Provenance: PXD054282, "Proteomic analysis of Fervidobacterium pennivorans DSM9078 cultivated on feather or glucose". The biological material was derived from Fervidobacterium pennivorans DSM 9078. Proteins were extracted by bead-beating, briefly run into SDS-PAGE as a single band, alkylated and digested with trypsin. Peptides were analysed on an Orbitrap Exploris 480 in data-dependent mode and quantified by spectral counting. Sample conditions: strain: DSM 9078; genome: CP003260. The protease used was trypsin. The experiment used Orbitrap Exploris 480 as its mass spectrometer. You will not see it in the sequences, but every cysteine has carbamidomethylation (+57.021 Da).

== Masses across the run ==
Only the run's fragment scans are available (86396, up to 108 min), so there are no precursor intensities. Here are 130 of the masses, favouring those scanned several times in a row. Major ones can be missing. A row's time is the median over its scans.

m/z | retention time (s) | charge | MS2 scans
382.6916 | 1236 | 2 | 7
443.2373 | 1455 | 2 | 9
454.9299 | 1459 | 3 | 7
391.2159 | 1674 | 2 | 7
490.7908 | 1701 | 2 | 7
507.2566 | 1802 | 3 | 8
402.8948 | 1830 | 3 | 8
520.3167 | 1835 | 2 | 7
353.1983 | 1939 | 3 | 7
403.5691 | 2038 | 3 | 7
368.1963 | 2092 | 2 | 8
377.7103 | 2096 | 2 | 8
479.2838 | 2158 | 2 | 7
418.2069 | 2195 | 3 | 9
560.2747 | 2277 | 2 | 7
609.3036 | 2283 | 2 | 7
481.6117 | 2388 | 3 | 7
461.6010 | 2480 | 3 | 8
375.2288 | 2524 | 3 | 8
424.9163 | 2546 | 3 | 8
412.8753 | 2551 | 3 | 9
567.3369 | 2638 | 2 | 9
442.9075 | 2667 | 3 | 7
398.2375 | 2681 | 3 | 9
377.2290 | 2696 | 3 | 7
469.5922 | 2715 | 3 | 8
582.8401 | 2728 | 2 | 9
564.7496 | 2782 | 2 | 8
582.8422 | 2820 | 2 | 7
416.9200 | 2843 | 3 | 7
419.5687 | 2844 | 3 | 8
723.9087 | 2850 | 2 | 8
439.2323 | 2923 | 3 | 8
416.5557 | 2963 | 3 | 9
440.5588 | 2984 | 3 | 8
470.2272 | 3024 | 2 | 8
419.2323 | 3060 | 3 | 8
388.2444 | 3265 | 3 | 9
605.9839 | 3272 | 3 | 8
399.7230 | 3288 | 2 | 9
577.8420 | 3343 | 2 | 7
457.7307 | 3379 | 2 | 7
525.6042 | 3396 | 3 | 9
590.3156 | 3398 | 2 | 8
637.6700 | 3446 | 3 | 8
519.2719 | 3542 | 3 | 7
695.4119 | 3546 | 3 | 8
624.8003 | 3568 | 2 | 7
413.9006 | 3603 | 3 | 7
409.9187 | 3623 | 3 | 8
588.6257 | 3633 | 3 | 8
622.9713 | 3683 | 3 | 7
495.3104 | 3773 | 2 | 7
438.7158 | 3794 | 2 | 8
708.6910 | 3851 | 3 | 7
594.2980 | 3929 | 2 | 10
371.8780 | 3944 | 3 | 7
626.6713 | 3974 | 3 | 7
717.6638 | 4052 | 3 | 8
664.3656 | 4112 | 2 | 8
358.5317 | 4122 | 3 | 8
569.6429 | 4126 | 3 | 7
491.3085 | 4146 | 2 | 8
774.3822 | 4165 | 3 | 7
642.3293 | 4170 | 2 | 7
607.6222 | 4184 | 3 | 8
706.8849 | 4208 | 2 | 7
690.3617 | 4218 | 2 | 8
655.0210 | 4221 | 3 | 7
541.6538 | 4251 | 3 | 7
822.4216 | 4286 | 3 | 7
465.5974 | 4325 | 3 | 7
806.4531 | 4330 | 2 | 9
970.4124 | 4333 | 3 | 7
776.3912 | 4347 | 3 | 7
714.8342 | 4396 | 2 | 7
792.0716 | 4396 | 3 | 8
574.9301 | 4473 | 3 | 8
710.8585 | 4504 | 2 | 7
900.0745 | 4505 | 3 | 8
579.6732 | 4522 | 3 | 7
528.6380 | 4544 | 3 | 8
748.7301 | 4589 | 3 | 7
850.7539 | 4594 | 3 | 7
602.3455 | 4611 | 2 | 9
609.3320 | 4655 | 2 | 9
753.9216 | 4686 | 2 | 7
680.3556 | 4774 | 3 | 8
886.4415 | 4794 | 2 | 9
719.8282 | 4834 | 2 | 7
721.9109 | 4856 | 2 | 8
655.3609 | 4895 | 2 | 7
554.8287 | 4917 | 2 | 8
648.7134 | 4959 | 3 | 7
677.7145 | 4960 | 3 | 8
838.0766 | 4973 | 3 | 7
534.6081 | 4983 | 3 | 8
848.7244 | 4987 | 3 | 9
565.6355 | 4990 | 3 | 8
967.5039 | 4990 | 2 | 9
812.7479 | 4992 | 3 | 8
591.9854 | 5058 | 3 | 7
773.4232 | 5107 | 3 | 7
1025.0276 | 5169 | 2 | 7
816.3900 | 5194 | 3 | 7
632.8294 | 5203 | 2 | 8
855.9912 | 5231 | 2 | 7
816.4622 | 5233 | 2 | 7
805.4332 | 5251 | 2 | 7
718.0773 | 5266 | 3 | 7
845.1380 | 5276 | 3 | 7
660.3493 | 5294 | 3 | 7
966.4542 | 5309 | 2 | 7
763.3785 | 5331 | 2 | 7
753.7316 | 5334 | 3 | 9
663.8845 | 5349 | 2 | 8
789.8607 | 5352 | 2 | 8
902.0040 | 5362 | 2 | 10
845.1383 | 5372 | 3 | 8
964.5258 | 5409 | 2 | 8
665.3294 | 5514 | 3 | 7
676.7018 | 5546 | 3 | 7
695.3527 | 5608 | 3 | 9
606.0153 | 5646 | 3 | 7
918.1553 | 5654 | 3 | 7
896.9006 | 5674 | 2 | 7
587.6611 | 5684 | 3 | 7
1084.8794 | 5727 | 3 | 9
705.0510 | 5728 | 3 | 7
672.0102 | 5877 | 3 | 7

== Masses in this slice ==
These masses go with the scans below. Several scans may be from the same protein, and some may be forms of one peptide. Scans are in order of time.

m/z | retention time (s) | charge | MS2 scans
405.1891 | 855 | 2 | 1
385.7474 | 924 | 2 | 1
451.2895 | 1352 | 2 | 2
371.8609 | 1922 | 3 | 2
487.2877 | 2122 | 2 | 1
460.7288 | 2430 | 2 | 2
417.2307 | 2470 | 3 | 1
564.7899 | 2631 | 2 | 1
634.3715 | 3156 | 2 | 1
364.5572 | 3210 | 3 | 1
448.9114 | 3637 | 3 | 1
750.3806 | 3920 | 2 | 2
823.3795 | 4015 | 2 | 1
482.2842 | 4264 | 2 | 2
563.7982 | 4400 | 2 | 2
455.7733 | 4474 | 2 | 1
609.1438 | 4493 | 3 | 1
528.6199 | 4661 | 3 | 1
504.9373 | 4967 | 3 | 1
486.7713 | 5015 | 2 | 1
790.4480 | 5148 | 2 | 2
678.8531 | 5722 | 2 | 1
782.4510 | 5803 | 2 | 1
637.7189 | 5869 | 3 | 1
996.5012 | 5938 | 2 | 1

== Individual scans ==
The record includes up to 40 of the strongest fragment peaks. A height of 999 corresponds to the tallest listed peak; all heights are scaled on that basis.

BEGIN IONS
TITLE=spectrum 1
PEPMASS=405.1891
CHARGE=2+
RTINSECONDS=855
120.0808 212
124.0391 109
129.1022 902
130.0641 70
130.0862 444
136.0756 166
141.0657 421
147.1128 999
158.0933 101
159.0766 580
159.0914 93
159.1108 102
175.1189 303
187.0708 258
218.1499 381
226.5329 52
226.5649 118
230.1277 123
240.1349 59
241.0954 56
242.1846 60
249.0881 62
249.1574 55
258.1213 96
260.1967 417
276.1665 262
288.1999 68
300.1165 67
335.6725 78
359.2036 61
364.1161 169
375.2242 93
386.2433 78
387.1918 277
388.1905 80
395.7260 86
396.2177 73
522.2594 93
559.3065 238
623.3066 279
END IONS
Annotated peaks: 147.1128: y1 +K, 260.1967: y2 +I, 375.2242: y3 +D, 522.2594: y4 +M[+15.9949], 623.3066: y5 +T, 187.0708: b2 +GE, 129.1022: y1-H2O, 130.0862: y1-NH3, 242.1846: y2-H2O, 559.3065: y5-CH4SO, 159.0766: a2, 364.1161: int TM[+15.9949]D
Sequence: GETM[+15.9949]DIK (confidence 0.99)

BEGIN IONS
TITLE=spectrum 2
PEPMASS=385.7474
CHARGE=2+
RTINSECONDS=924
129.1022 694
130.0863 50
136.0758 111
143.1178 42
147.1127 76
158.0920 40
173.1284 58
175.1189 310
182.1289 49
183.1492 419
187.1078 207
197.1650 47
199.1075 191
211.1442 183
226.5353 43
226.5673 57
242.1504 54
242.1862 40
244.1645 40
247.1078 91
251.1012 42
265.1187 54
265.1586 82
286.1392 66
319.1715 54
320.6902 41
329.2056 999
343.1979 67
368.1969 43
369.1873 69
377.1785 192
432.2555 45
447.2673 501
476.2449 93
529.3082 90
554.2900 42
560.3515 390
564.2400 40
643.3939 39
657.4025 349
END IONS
Annotated peaks: 147.1127: y1 +K, 447.2673: y4 +GSR, 560.3515: y5 +I, 657.4025: y6 +P, 329.2056: y6^2, 211.1442: b2 +IP, 129.1022: y1-H2O, 130.0863: y1-NH3, 320.6902: y6-NH3^2, 183.1492: a2
Sequence: IPIGSRK (confidence 0.75)

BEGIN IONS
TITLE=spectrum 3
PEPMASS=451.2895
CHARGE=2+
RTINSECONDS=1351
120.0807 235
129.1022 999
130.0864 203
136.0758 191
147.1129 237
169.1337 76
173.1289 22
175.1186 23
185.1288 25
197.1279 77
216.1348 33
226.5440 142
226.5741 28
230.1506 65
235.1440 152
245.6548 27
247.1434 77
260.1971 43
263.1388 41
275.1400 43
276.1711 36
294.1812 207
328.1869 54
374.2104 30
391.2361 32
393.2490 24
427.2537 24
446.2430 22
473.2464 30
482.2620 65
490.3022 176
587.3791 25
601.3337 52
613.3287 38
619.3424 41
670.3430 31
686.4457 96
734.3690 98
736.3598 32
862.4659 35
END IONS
Annotated peaks: 147.1129: y1 +K, 260.1971: y2 +I, 587.3791: y5 +EVV, 686.4457: y6 +V, 216.1348: b2 +SK, 129.1022: y1-H2O, 130.0864: y1-NH3
Sequence: SKVEVVIK (confidence 0.98)
Likely interfering peptide: KYVTKDEPVFK (3+, m/z 451.92): 294.1812: y2, 391.2361: b3, 393.2490: y3, 490.3022: y4, 619.3424: y5, 734.3690: y6, 862.4659: y7

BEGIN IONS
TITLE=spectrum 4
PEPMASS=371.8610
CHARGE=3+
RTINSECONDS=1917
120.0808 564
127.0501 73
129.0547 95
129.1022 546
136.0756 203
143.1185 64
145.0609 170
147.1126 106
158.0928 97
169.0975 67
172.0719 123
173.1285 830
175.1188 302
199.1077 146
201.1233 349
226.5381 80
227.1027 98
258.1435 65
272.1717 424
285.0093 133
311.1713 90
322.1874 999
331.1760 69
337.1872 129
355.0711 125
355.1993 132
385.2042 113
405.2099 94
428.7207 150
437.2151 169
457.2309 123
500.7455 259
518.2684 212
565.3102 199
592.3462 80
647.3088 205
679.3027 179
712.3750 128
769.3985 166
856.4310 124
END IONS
Annotated peaks: 175.1188: y1 +R, 322.1874: y2 +F, 437.2151: y3 +D, 565.3102: y4 +K, 712.3750: y5 +F, 769.3985: y6 +G, 385.2042: y6^2, 856.4310: y7 +S, 428.7207: y7^2, 457.2309: y8^2 +G, 500.7455: y9^2 +S, 201.1233: b2 +LS, 258.1435: b3 +G, 158.0928: y1-NH3, 173.1285: a2, 127.0501: int SG-H2O, 145.0609: int SG, 120.0808: immonium F
Sequence: LSGSGFKDFR (confidence 0.99)

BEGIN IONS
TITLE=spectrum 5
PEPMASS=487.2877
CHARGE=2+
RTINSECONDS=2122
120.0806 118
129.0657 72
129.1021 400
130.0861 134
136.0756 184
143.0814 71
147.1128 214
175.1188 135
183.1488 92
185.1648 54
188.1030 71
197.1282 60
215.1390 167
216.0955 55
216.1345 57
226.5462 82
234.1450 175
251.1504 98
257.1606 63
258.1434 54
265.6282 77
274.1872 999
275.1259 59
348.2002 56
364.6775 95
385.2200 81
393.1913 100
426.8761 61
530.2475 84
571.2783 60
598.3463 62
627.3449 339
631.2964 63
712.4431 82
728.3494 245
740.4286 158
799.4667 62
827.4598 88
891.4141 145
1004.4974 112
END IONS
Annotated peaks: 147.1128: y1 +K, 234.1450: y2 +S, 385.2200: b3 +RID, 627.3449: b5 +LE, 740.4286: b6 +L, 827.4598: b7 +S, 129.1021: y1-H2O, 130.0861: y1-NH3, 216.1345: y2-H2O, 799.4667: a7
Sequence: RIDLELSK (confidence 0.99)

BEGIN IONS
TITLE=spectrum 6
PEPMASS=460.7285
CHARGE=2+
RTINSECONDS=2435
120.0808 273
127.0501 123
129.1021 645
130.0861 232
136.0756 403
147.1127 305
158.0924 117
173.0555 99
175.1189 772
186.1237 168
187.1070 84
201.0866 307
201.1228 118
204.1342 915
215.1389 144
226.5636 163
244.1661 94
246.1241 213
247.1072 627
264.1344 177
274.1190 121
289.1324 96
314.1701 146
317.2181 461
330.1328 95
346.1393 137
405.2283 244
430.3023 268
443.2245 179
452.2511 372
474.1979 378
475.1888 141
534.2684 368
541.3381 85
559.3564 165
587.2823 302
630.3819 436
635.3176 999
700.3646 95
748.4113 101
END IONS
Annotated peaks: 175.1189: y1 +R, 405.2283: y3 +VM, 534.2684: y4 +E, 635.3176: y5 +T, 173.0555: b2 +GD, 158.0924: y1-NH3, 289.1324: y2-NH3
Sequence: GDITEVMR (confidence 0.99)

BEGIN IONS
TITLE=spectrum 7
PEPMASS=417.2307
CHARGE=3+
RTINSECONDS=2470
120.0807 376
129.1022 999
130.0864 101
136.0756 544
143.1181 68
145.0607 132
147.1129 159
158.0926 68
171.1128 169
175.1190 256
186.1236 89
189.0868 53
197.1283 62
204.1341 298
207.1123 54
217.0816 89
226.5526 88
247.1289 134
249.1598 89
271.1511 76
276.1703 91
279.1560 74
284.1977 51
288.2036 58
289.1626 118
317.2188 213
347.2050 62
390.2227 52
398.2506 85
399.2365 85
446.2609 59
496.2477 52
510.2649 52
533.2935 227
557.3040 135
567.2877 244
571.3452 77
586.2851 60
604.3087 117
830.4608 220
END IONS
Annotated peaks: 147.1129: y1 +K, 204.1341: y2 +G, 317.2188: y3 +I, 446.2609: y4 +E, 533.2935: y5 +S, 830.4608: y8 +PSL, 145.0607: b2 +GS, 604.3087: b6, 129.1022: y1-H2O, 130.0864: y1-NH3, 186.1236: y2-H2O, 120.0807: immonium F
Sequence: GSFKPSLSEIGK (confidence 0.99)

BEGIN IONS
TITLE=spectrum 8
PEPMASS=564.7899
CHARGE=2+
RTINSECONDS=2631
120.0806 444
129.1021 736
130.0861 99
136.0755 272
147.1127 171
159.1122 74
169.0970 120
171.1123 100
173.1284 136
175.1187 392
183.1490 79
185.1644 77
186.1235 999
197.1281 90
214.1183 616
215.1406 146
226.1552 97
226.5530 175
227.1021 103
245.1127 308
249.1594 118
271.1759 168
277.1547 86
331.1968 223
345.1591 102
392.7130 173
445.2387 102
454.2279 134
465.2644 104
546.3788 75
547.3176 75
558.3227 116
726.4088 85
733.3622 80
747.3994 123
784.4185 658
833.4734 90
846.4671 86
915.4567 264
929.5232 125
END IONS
Annotated peaks: 147.1127: y1 +K, 331.1968: y3 +PS, 445.2387: y4 +N, 558.3227: y5 +L, 784.4185: y7 +PE, 392.7130: y7^2, 915.4567: y8 +M, 214.1183: b2 +NV, 345.1591: b3 +M, 129.1021: y1-H2O, 130.0861: y1-NH3, 186.1235: a2, 227.1021: int PE, 454.2279: int PELN
Sequence: NVMPELNPSK (confidence 0.99)

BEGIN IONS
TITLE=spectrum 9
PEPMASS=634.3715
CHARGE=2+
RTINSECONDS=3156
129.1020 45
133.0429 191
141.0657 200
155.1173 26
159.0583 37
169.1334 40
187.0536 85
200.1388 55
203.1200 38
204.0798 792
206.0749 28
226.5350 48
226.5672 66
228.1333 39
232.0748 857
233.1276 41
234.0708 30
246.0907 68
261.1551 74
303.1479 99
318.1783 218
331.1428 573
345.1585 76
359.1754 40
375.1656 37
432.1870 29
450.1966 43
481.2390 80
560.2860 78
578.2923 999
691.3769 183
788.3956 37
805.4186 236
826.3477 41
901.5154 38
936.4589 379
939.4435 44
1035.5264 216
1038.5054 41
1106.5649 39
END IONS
Annotated peaks: 901.5154: y9, 129.1020: y1-H2O, 200.1388: y2-H2O
Sequence: GIPVATVAINNAK (confidence 0.55)
Likely interfering peptide: CAVMNLPYGGGK (2+, m/z 633.80): 232.0748: b2, 261.1551: y3, 318.1783: y4, 331.1428: b3, 481.2390: y5, 578.2923: y6, 691.3769: y7, 805.4186: y8, 936.4589: y9, 1035.5264: y10, 1106.5649: y11

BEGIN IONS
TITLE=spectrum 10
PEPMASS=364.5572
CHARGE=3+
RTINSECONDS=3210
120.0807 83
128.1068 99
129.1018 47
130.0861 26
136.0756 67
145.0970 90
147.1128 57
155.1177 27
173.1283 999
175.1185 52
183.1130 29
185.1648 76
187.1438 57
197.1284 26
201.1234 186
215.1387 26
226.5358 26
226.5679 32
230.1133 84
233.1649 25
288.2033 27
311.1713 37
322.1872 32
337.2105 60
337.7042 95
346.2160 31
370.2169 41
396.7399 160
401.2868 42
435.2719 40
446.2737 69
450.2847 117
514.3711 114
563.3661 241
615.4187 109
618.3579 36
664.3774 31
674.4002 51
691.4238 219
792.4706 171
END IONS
Annotated peaks: 147.1128: y1 +K, 450.2847: y3 +FR, 563.3661: y4 +I, 691.4238: y5 +Q, 346.2160: y5^2, 792.4706: y6 +T, 396.7399: y6^2, 446.2737: y7^2 +V, 201.1234: b2 +SL, 129.1018: y1-H2O, 130.0861: y1-NH3, 674.4002: y5-NH3, 337.7042: y5-NH3^2, 183.1130: b2-H2O, 173.1283: a2, 230.1133: int TQ, 120.0807: immonium F
Sequence: SLVTQIFRK (confidence 0.99)

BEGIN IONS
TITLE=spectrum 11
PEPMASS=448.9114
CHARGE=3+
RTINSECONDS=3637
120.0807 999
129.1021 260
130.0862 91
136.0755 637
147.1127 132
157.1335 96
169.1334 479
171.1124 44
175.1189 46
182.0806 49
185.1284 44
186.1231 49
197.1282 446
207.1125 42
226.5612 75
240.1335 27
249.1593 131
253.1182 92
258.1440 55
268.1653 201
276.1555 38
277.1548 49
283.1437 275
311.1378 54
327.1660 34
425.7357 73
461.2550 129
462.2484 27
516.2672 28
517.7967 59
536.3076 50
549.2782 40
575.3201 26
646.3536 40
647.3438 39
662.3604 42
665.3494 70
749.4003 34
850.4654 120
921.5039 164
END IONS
Annotated peaks: 147.1127: y1 +K, 276.1555: y2 +E, 536.3076: y4 +FL, 665.3494: y5 +E, 850.4654: y7 +GK, 425.7357: y7^2, 921.5039: y8 +A, 461.2550: y8^2, 517.7967: y9^2 +L, 311.1378: b2 +FY, 129.1021: y1-H2O, 130.0862: y1-NH3, 258.1440: y2-H2O, 647.3438: y5-H2O, 662.3604: b6-H2O, 283.1437: a2, 157.1335: int LA-CO, 185.1284: int LA, 186.1231: int GK, 249.1593: int YL-CO, 277.1548: int YL, 120.0807: immonium F, 136.0755: immonium Y
Sequence: FYLAGKEFLEK (confidence 0.99)

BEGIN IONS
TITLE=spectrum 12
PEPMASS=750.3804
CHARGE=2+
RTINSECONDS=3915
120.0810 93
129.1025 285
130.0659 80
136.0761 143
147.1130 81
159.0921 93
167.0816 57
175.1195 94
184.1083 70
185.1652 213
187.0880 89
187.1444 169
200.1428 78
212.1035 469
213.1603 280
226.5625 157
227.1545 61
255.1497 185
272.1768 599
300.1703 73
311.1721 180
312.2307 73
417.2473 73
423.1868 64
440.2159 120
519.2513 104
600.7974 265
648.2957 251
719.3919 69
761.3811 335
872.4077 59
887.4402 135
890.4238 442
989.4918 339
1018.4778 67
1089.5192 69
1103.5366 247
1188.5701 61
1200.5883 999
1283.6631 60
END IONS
Annotated peaks: 175.1195: y1 +R, 519.2513: y4 +EQS, 648.2957: y5 +E, 761.3811: y6 +I, 890.4238: y7 +E, 989.4918: y8 +V, 1103.5366: y9 +N, 1200.5883: y10 +P, 600.7974: y10^2, 300.1703: b2 +WI, 872.4077: y7-H2O, 272.1768: a2, 184.1083: int PN-CO, 212.1035: int PN, 311.1721: int PNV, 440.2159: int PNVE, 159.0921: immonium W
Sequence: WIPNVEIEEQSR (confidence 0.99)

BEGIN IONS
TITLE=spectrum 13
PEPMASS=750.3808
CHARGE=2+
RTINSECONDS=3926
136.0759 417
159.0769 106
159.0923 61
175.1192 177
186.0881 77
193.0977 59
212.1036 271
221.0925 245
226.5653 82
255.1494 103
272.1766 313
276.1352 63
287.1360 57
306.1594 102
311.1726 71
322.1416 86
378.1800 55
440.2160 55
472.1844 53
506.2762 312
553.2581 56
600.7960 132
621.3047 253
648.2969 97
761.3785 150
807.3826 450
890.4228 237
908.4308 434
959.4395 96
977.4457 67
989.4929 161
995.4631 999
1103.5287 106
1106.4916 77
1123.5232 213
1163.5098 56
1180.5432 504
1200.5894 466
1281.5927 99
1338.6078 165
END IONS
The same precursor as scan 12 and at about the same time. Recurring here: that scan's y1, y5, y6, y7, y8, y9, y10 and y10^2.
Annotated peaks: 175.1192: y1 +R, 648.2969: y5, 761.3785: y6 +I, 890.4228: y7 +E, 989.4929: y8 +V, 1103.5287: y9 +N, 1200.5894: y10 +P, 600.7960: y10^2, 272.1766: a2, 311.1726: int PNV, 440.2160: int PNVE, 159.0923: immonium W
Sequence: WIPNVEIEEQSR (confidence 0.99)
Likely interfering peptide: YGTGQSTWDSIMR (2+, m/z 751.34): 221.0925: b2, 306.1594: y2, 322.1416: b3, 506.2762: y4, 621.3047: y5, 807.3826: y6, 908.4308: y7, 995.4631: y8, 1123.5232: y9, 1180.5432: y10, 1281.5927: y11, 1338.6078: y12

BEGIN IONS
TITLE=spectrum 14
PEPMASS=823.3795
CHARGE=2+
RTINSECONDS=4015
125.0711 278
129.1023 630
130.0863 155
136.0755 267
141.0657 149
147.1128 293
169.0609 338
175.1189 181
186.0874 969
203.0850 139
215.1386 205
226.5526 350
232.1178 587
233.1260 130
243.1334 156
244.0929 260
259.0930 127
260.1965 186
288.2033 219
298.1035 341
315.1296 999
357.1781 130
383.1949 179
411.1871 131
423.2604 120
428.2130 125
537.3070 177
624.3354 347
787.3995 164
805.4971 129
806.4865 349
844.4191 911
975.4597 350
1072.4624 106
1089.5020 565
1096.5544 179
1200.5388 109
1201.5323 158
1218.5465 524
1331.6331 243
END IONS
Annotated peaks: 147.1128: y1 +K, 260.1965: y2 +L, 423.2604: y3 +Y, 537.3070: y4 +N, 624.3354: y5 +S, 787.3995: y6 +Y, 844.4191: y7 +G, 975.4597: y8 +M, 1089.5020: y9 +N, 1218.5465: y10 +E, 1331.6331: y11 +L, 186.0874: b2 +AN, 315.1296: b3 +E, 428.2130: b4 +L, 129.1023: y1-H2O, 130.0863: y1-NH3, 1200.5388: y10-H2O, 169.0609: b2-NH3, 298.1035: b3-NH3, 411.1871: b4-NH3, 215.1386: int EL-CO, 243.1334: int EL, 244.0929: int NE, 357.1781: int NEL, 136.0755: immonium Y, 1201.5323: y10-H2O+i
Sequence: ANELENMGYSNYLK (confidence 0.99)

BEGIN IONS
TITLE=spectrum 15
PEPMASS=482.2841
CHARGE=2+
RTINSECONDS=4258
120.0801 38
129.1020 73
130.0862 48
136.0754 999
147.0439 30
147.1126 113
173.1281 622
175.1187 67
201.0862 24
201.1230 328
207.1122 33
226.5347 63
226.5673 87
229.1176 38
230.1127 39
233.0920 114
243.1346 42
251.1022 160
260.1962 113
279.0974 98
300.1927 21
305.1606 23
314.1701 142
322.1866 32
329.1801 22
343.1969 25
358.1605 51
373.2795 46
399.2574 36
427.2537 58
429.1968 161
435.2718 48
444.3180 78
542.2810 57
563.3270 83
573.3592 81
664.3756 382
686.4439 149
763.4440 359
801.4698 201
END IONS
Compared with scan 10, the neutral mass is about 128.10 Da lighter. The peaks in common include that scan's b2. Shifted by that mass: scan 10's y3 to 322.1866 (y2 here), y4 to 435.2718 (y3 here), y5 to 563.3270 (y4 here), y6 to 664.3756 (y5 here).
Annotated peaks: 175.1187: y1 +R, 322.1866: y2 +F, 435.2718: y3 +I, 563.3270: y4 +Q, 664.3756: y5 +T, 763.4440: y6 +V, 201.1230: b2 +SL, 300.1927: b3 +V, 305.1606: y2-NH3, 173.1281: a2, 329.1801: int VTQ, 343.1969: int TQI, 120.0801: immonium F
Sequence: SLVTQIFR (confidence 0.99)
Likely interfering peptide: YDLEAIIK (2+, m/z 482.77): 147.1126: y1, 260.1962: y2, 279.0974: b2, 373.2795: y3, 444.3180: y4, 573.3592: y5, 686.4439: y6, 801.4698: y7

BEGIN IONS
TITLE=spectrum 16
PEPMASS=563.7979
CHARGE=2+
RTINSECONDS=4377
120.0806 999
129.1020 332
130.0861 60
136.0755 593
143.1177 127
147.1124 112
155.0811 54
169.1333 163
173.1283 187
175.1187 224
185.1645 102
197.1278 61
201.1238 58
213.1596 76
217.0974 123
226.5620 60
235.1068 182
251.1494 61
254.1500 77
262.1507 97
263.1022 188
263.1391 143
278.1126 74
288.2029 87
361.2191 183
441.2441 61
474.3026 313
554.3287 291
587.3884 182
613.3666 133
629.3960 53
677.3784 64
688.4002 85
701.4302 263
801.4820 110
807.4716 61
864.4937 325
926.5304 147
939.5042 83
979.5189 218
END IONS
Annotated peaks: 175.1187: y1 +R, 262.1507: y2 +S, 361.2191: y3 +V, 474.3026: y4 +L, 587.3884: y5 +L, 701.4302: y6 +N, 864.4937: y7 +Y, 979.5189: y8 +D, 263.1022: b2 +FD, 235.1068: a2, 185.1645: int LV-CO, 213.1596: int LV, 278.1126: int YN, 120.0806: immonium F, 136.0755: immonium Y
Sequence: FDYNLLVSR (confidence 0.99)

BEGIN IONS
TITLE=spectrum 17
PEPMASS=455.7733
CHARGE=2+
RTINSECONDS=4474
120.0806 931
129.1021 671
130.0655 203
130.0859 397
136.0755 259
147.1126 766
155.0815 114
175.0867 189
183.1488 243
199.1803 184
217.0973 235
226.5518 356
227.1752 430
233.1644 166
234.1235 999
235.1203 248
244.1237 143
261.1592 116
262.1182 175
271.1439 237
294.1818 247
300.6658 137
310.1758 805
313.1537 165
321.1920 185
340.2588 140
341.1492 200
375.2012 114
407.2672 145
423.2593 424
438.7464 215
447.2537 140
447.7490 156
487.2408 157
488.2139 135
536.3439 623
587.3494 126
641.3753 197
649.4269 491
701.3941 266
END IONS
Annotated peaks: 147.1126: y1 +K, 310.1758: y2 +Y, 423.2593: y3 +L, 536.3439: y4 +L, 649.4269: y5 +L, 262.1182: b2 +NF, 375.2012: b3 +L, 129.1021: y1-H2O, 130.0859: y1-NH3, 234.1235: a2, 199.1803: int LL-CO, 227.1752: int LL, 233.1644: int FL-CO, 261.1592: int FL, 340.2588: int LLL, 120.0806: immonium F, 136.0755: immonium Y
Sequence: NFLLLYK (confidence 0.99)

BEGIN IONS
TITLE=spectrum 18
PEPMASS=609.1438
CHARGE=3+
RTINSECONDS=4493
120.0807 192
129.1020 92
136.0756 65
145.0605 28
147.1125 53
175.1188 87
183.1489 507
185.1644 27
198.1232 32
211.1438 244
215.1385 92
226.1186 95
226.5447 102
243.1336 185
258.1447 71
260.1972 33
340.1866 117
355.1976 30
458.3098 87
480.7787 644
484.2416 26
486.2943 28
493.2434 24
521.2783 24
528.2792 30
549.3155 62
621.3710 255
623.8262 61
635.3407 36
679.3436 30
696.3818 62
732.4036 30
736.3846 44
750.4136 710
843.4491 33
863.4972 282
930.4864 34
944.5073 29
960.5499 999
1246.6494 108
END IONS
Annotated peaks: none made
Sequence: unassigned

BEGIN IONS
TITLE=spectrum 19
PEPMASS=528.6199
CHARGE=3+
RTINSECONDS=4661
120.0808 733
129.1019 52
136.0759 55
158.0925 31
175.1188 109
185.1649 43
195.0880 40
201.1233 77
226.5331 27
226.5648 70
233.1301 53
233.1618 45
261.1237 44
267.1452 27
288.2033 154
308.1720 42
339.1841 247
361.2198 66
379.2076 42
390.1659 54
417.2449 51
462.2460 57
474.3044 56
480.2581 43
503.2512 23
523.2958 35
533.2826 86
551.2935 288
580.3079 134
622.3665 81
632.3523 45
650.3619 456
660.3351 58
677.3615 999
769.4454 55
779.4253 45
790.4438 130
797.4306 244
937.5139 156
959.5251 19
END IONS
Compared with scan 16, this peptide measures about 457.26 Da heavier. The peaks in common include scan 16's y1, y3 and y4.
Annotated peaks: 175.1188: y1 +R, 361.2198: y3 +VS, 474.3044: y4 +L, 158.0925: y1-NH3, 201.1233: a2, 120.0808: immonium F, 136.0759: immonium Y
Sequence: DITKFDYNLLVSR (confidence 0.90)

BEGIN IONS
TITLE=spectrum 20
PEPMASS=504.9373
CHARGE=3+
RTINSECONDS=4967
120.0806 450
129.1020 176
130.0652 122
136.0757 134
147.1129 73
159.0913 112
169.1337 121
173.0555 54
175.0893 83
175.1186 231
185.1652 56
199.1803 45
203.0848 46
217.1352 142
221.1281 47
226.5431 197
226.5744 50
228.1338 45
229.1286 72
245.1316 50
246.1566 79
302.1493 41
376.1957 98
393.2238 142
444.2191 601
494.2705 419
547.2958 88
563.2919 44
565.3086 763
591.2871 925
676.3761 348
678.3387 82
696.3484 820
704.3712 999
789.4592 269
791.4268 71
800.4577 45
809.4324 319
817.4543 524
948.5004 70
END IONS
Annotated peaks: 175.1186: y1 +R, 246.1566: y2 +A, 393.2238: y3 +F, 494.2705: y4 +T, 565.3086: y5 +A, 696.3484: y6 +M, 809.4324: y7 +L, 444.2191: b4, 591.2871: b5 +F, 704.3712: b6 +L, 817.4543: b7 +L, 948.5004: b8 +M, 229.1286: y2-NH3, 376.1957: y3-NH3, 547.2958: y5-H2O, 678.3387: y6-H2O, 791.4268: y7-H2O, 563.2919: a5, 676.3761: a6, 789.4592: a7, 175.0893: int MA-CO, 203.0848: int MA, 217.1352: int LM-CO, 245.1316: int LM, 120.0806: immonium F
Sequence: RATDFLLMATFAR (confidence 0.99)

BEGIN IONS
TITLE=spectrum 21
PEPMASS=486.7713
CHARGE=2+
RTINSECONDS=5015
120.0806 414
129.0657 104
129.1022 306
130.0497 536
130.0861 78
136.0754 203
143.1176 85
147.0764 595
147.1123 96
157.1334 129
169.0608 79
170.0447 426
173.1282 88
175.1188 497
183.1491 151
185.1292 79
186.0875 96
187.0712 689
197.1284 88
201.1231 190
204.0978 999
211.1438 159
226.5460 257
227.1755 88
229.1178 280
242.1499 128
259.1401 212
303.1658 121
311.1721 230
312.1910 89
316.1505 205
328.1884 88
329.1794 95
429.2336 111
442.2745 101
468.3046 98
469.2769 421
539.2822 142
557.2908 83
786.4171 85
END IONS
Annotated peaks: 147.0764: y1 +Q, 204.0978: y2 +G, 303.1658: y3 +V, 129.0657: b2 +AG, 242.1499: b3 +L, 329.1794: b4 +S, 557.2908: b6 +ID, 130.0497: y1-NH3, 186.0875: y2-H2O, 187.0712: y2-NH3, 311.1721: b4-H2O, 539.2822: b6-H2O, 173.1282: int LS-CO, 201.1231: int LS, 229.1178: int ID, 316.1505: int SID, 328.1884: int DLV, 429.2336: int LSID
Sequence: AGLSIDLVGQ (confidence 0.99)

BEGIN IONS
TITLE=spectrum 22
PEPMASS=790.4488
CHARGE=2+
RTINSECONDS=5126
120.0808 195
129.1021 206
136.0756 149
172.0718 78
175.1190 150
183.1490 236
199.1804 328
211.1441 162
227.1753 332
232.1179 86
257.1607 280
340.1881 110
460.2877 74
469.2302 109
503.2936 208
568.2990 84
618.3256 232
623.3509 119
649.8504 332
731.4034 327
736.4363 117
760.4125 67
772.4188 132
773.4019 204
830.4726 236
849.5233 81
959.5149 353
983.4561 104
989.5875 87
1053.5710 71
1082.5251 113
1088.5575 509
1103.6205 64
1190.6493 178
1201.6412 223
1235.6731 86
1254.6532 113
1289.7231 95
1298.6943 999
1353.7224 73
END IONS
Annotated peaks: 175.1190: y1 +R, 460.2877: y4 +ALT, 623.3509: y5 +Y, 736.4363: y6 +L, 849.5233: y7 +I, 1053.5710: y9 +GM[+15.9949], 1254.6532: y11 +SN, 1353.7224: y12 +V, 227.1753: b2 +LI, 1103.6205: y10-CH4SO, 1190.6493: y11-CH4SO, 1289.7231: y12-CH4SO, 199.1804: a2, 136.0756: immonium Y
Sequence: LIVSNGM[+15.9949]ILYALTR (confidence 0.99)

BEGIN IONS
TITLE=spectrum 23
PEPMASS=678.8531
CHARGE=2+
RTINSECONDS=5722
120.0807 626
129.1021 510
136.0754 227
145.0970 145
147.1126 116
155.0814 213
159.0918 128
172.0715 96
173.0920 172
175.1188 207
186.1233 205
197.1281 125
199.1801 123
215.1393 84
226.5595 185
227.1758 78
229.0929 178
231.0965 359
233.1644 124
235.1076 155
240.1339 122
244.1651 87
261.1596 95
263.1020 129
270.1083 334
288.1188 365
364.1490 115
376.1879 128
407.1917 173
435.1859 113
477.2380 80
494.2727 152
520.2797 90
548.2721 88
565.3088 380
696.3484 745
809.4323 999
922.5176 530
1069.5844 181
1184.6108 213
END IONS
Compared with scan 20, this peptide measures about 156.10 Da lighter. Shared peaks include scan 20's y1, y4, y5, y6 and y7. Shifted by that mass: that scan's b4 to 288.1188 (b3 here), b5 to 435.1859 (b4 here), b6 to 548.2721 (b5 here).
Annotated peaks: 175.1188: y1 +R, 494.2727: y4 +TFA, 565.3088: y5 +A, 696.3484: y6 +M, 809.4323: y7 +L, 922.5176: y8 +L, 1069.5844: y9 +F, 1184.6108: y10 +D, 173.0920: b2 +AT, 288.1188: b3 +D, 435.1859: b4 +F, 548.2721: b5 +L, 155.0814: b2-H2O, 270.1083: b3-H2O, 145.0970: a2, 407.1917: a4, 520.2797: a5, 199.1801: int LL-CO, 227.1758: int LL, 233.1644: int FL-CO, 235.1076: int DF-CO, 261.1596: int FL, 263.1020: int DF, 364.1490: int TDF, 376.1879: int DFL, 120.0807: immonium F
Sequence: ATDFLLMATFAR (confidence 0.99)

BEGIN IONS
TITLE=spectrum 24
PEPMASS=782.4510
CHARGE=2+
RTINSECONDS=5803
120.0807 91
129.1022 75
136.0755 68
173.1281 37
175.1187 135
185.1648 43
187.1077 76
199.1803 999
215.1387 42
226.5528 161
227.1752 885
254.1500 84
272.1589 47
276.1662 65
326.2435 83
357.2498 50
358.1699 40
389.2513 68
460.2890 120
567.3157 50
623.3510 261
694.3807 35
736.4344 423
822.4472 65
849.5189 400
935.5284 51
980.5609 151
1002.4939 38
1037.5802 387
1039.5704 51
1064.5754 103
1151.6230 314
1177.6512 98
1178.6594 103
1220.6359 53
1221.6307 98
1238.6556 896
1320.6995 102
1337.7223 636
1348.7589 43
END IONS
Against scan 22, this peptide measures about 16.00 Da lighter. The peaks in common include scan 22's b2, y1, y4, y5, y6 and y7. Moved by the same mass: that scan's y9 to 1037.5802, y11 to 1238.6556, y12 to 1337.7223.
Annotated peaks: 175.1187: y1 +R, 276.1662: y2 +T, 389.2513: y3 +L, 460.2890: y4 +A, 623.3510: y5 +Y, 736.4344: y6 +L, 849.5189: y7 +I, 980.5609: y8 +M, 1037.5802: y9 +G, 1151.6230: y10 +N, 1238.6556: y11 +S, 1337.7223: y12 +V, 227.1752: b2 +LI, 326.2435: b3 +V, 1220.6359: y11-H2O, 1221.6307: y11-NH3, 1320.6995: y12-NH3, 567.3157: b6-NH3, 199.1803: a2, 187.1077: int VS, 358.1699: int VSNG, 136.0755: immonium Y
Sequence: LIVSNGMILYALTR (confidence 0.99)
Likely interfering peptide: LTGIIEIQFGTTIR (2+, m/z 781.45): 215.1387: b2, 272.1589: b3, 822.4472: y7, 935.5284: y8, 1064.5754: y9, 1177.6512: y10

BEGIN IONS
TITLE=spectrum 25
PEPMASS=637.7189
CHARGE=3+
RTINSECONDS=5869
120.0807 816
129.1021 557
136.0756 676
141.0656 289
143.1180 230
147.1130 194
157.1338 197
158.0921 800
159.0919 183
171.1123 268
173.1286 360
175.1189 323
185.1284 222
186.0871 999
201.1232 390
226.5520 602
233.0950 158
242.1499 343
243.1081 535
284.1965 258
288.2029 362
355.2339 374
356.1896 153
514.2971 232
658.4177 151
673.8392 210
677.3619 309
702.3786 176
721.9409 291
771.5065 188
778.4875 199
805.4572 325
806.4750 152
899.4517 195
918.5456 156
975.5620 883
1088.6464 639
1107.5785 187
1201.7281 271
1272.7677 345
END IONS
Annotated peaks: 175.1189: y1 +R, 288.2029: y2 +L, 514.2971: y4 +PE, 677.3619: y5 +Y, 805.4572: y6 +K, 918.5456: y7 +I, 975.5620: y8 +G, 1088.6464: y9 +L, 1201.7281: y10 +I, 1272.7677: y11 +A, 721.9409: y13^2 +AV, 778.4875: y14^2 +L, 186.0871: b2 +NA, 243.1081: b3 +G, 356.1896: b4 +L, 806.4750: b9-NH3, 158.0921: a2, 143.1180: int GL-CO, 157.1338: int LA-CO, 171.1123: int GL, 185.1284: int LA, 242.1499: int AGL, 284.1965: int GLL, 355.2339: int AGLL, 136.0756: immonium Y
Sequence: NAGLLAVAILGIKYPELR (confidence 0.99)

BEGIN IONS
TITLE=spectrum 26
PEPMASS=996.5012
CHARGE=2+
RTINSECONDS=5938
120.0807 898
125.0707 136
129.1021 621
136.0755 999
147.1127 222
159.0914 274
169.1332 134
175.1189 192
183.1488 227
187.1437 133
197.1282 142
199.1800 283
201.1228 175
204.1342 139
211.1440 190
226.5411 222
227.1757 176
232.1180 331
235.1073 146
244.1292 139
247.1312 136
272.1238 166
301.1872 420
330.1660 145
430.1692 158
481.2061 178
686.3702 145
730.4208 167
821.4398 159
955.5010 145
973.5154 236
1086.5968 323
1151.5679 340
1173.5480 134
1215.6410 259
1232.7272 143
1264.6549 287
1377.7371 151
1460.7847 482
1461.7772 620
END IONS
Annotated peaks: none made
Sequence: unassigned

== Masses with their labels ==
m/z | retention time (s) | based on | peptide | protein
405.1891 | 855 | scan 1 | GETM[+15.9949]DIK | Permease component of ribose/xylose/arabinose/galactoside ABC-type transporters (H9UE07)
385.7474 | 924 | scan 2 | IPIGSRK (uncertain) | SPOR domain-containing protein (H9UEP1), if the peptide is right
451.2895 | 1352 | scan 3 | SKVEVVIK | SPOR domain-containing protein (H9UEP1)
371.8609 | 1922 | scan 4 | LSGSGFKDFR | Uncharacterized protein (H9UBK1)
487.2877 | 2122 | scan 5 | RIDLELSK | Uncharacterized protein (H9UBK1)
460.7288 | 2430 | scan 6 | GDITEVMR | Permease component of ribose/xylose/arabinose/galactoside ABC-type transporters (H9UE07)
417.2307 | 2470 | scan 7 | GSFKPSLSEIGK | Uncharacterized protein (H9UBK1)
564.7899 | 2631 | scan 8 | NVMPELNPSK | SPOR domain-containing protein (H9UEP1)
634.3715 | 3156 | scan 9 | GIPVATVAINNAK (uncertain) | purE, if the peptide is right
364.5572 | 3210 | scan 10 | SLVTQIFRK | Permease component of ribose/xylose/arabinose/galactoside ABC-type transporters (H9UE07)
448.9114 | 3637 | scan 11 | FYLAGKEFLEK | Uncharacterized protein (H9UBK1)
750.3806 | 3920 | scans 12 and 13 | WIPNVEIEEQSR | Uncharacterized protein (H9UBK1)
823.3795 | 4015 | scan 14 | ANELENMGYSNYLK | purE
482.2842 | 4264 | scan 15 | SLVTQIFR | Permease component of ribose/xylose/arabinose/galactoside ABC-type transporters (H9UE07)
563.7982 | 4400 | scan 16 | FDYNLLVSR | SPOR domain-containing protein (H9UEP1)
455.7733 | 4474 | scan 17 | NFLLLYK | Uncharacterized protein (H9UBK1)
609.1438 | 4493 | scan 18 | unknown | -
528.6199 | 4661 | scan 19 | DITKFDYNLLVSR | SPOR domain-containing protein (H9UEP1)
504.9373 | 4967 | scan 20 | RATDFLLMATFAR | Uncharacterized protein (H9UBK1)
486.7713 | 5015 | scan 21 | AGLSIDLVGQ | Permease component of ribose/xylose/arabinose/galactoside ABC-type transporters (H9UE07)
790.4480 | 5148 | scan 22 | LIVSNGM[+15.9949]ILYALTR | Permease component of ribose/xylose/arabinose/galactoside ABC-type transporters (H9UE07)
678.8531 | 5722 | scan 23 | ATDFLLMATFAR | Uncharacterized protein (H9UBK1)
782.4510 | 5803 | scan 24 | LIVSNGMILYALTR | Permease component of ribose/xylose/arabinose/galactoside ABC-type transporters (H9UE07)
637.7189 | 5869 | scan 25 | NAGLLAVAILGIKYPELR | purE
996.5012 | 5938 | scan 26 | unknown | -

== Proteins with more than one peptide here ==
- Scans 1, 6, 10, 15, 21, 22 and 24: 6 peptides of Permease component of ribose/xylose/arabinose/galactoside ABC-type transporters (Ferpe_1692, H9UE07). These scans cover residues 2-17, 221-230 and 327-348 of its 354 residues.
- Scans 3, 8, 16 and 19: 4 peptides of SPOR domain-containing protein (Ferpe_1935, H9UEP1). These scans cover residues 49-56, 173-185 and 235-244 of its 324 residues. Scan 2 may belong here too.
- Scans 4, 5, 7, 11, 12, 13, 17, 20 and 23: 8 peptides of Uncharacterized protein (Ferpe_0777, H9UBK1). These scans cover residues 74-92, 96-103, 113-124, 192-204, 224-233 and 239-249 of its 251 residues.
- Scans 14 and 25: 2 peptides of N5-carboxyaminoimidazole ribonucleotide mutase (purE, H9UD55). These scans cover residues 124-141 and 159-172 of its 177 residues. Scan 9 may belong here too.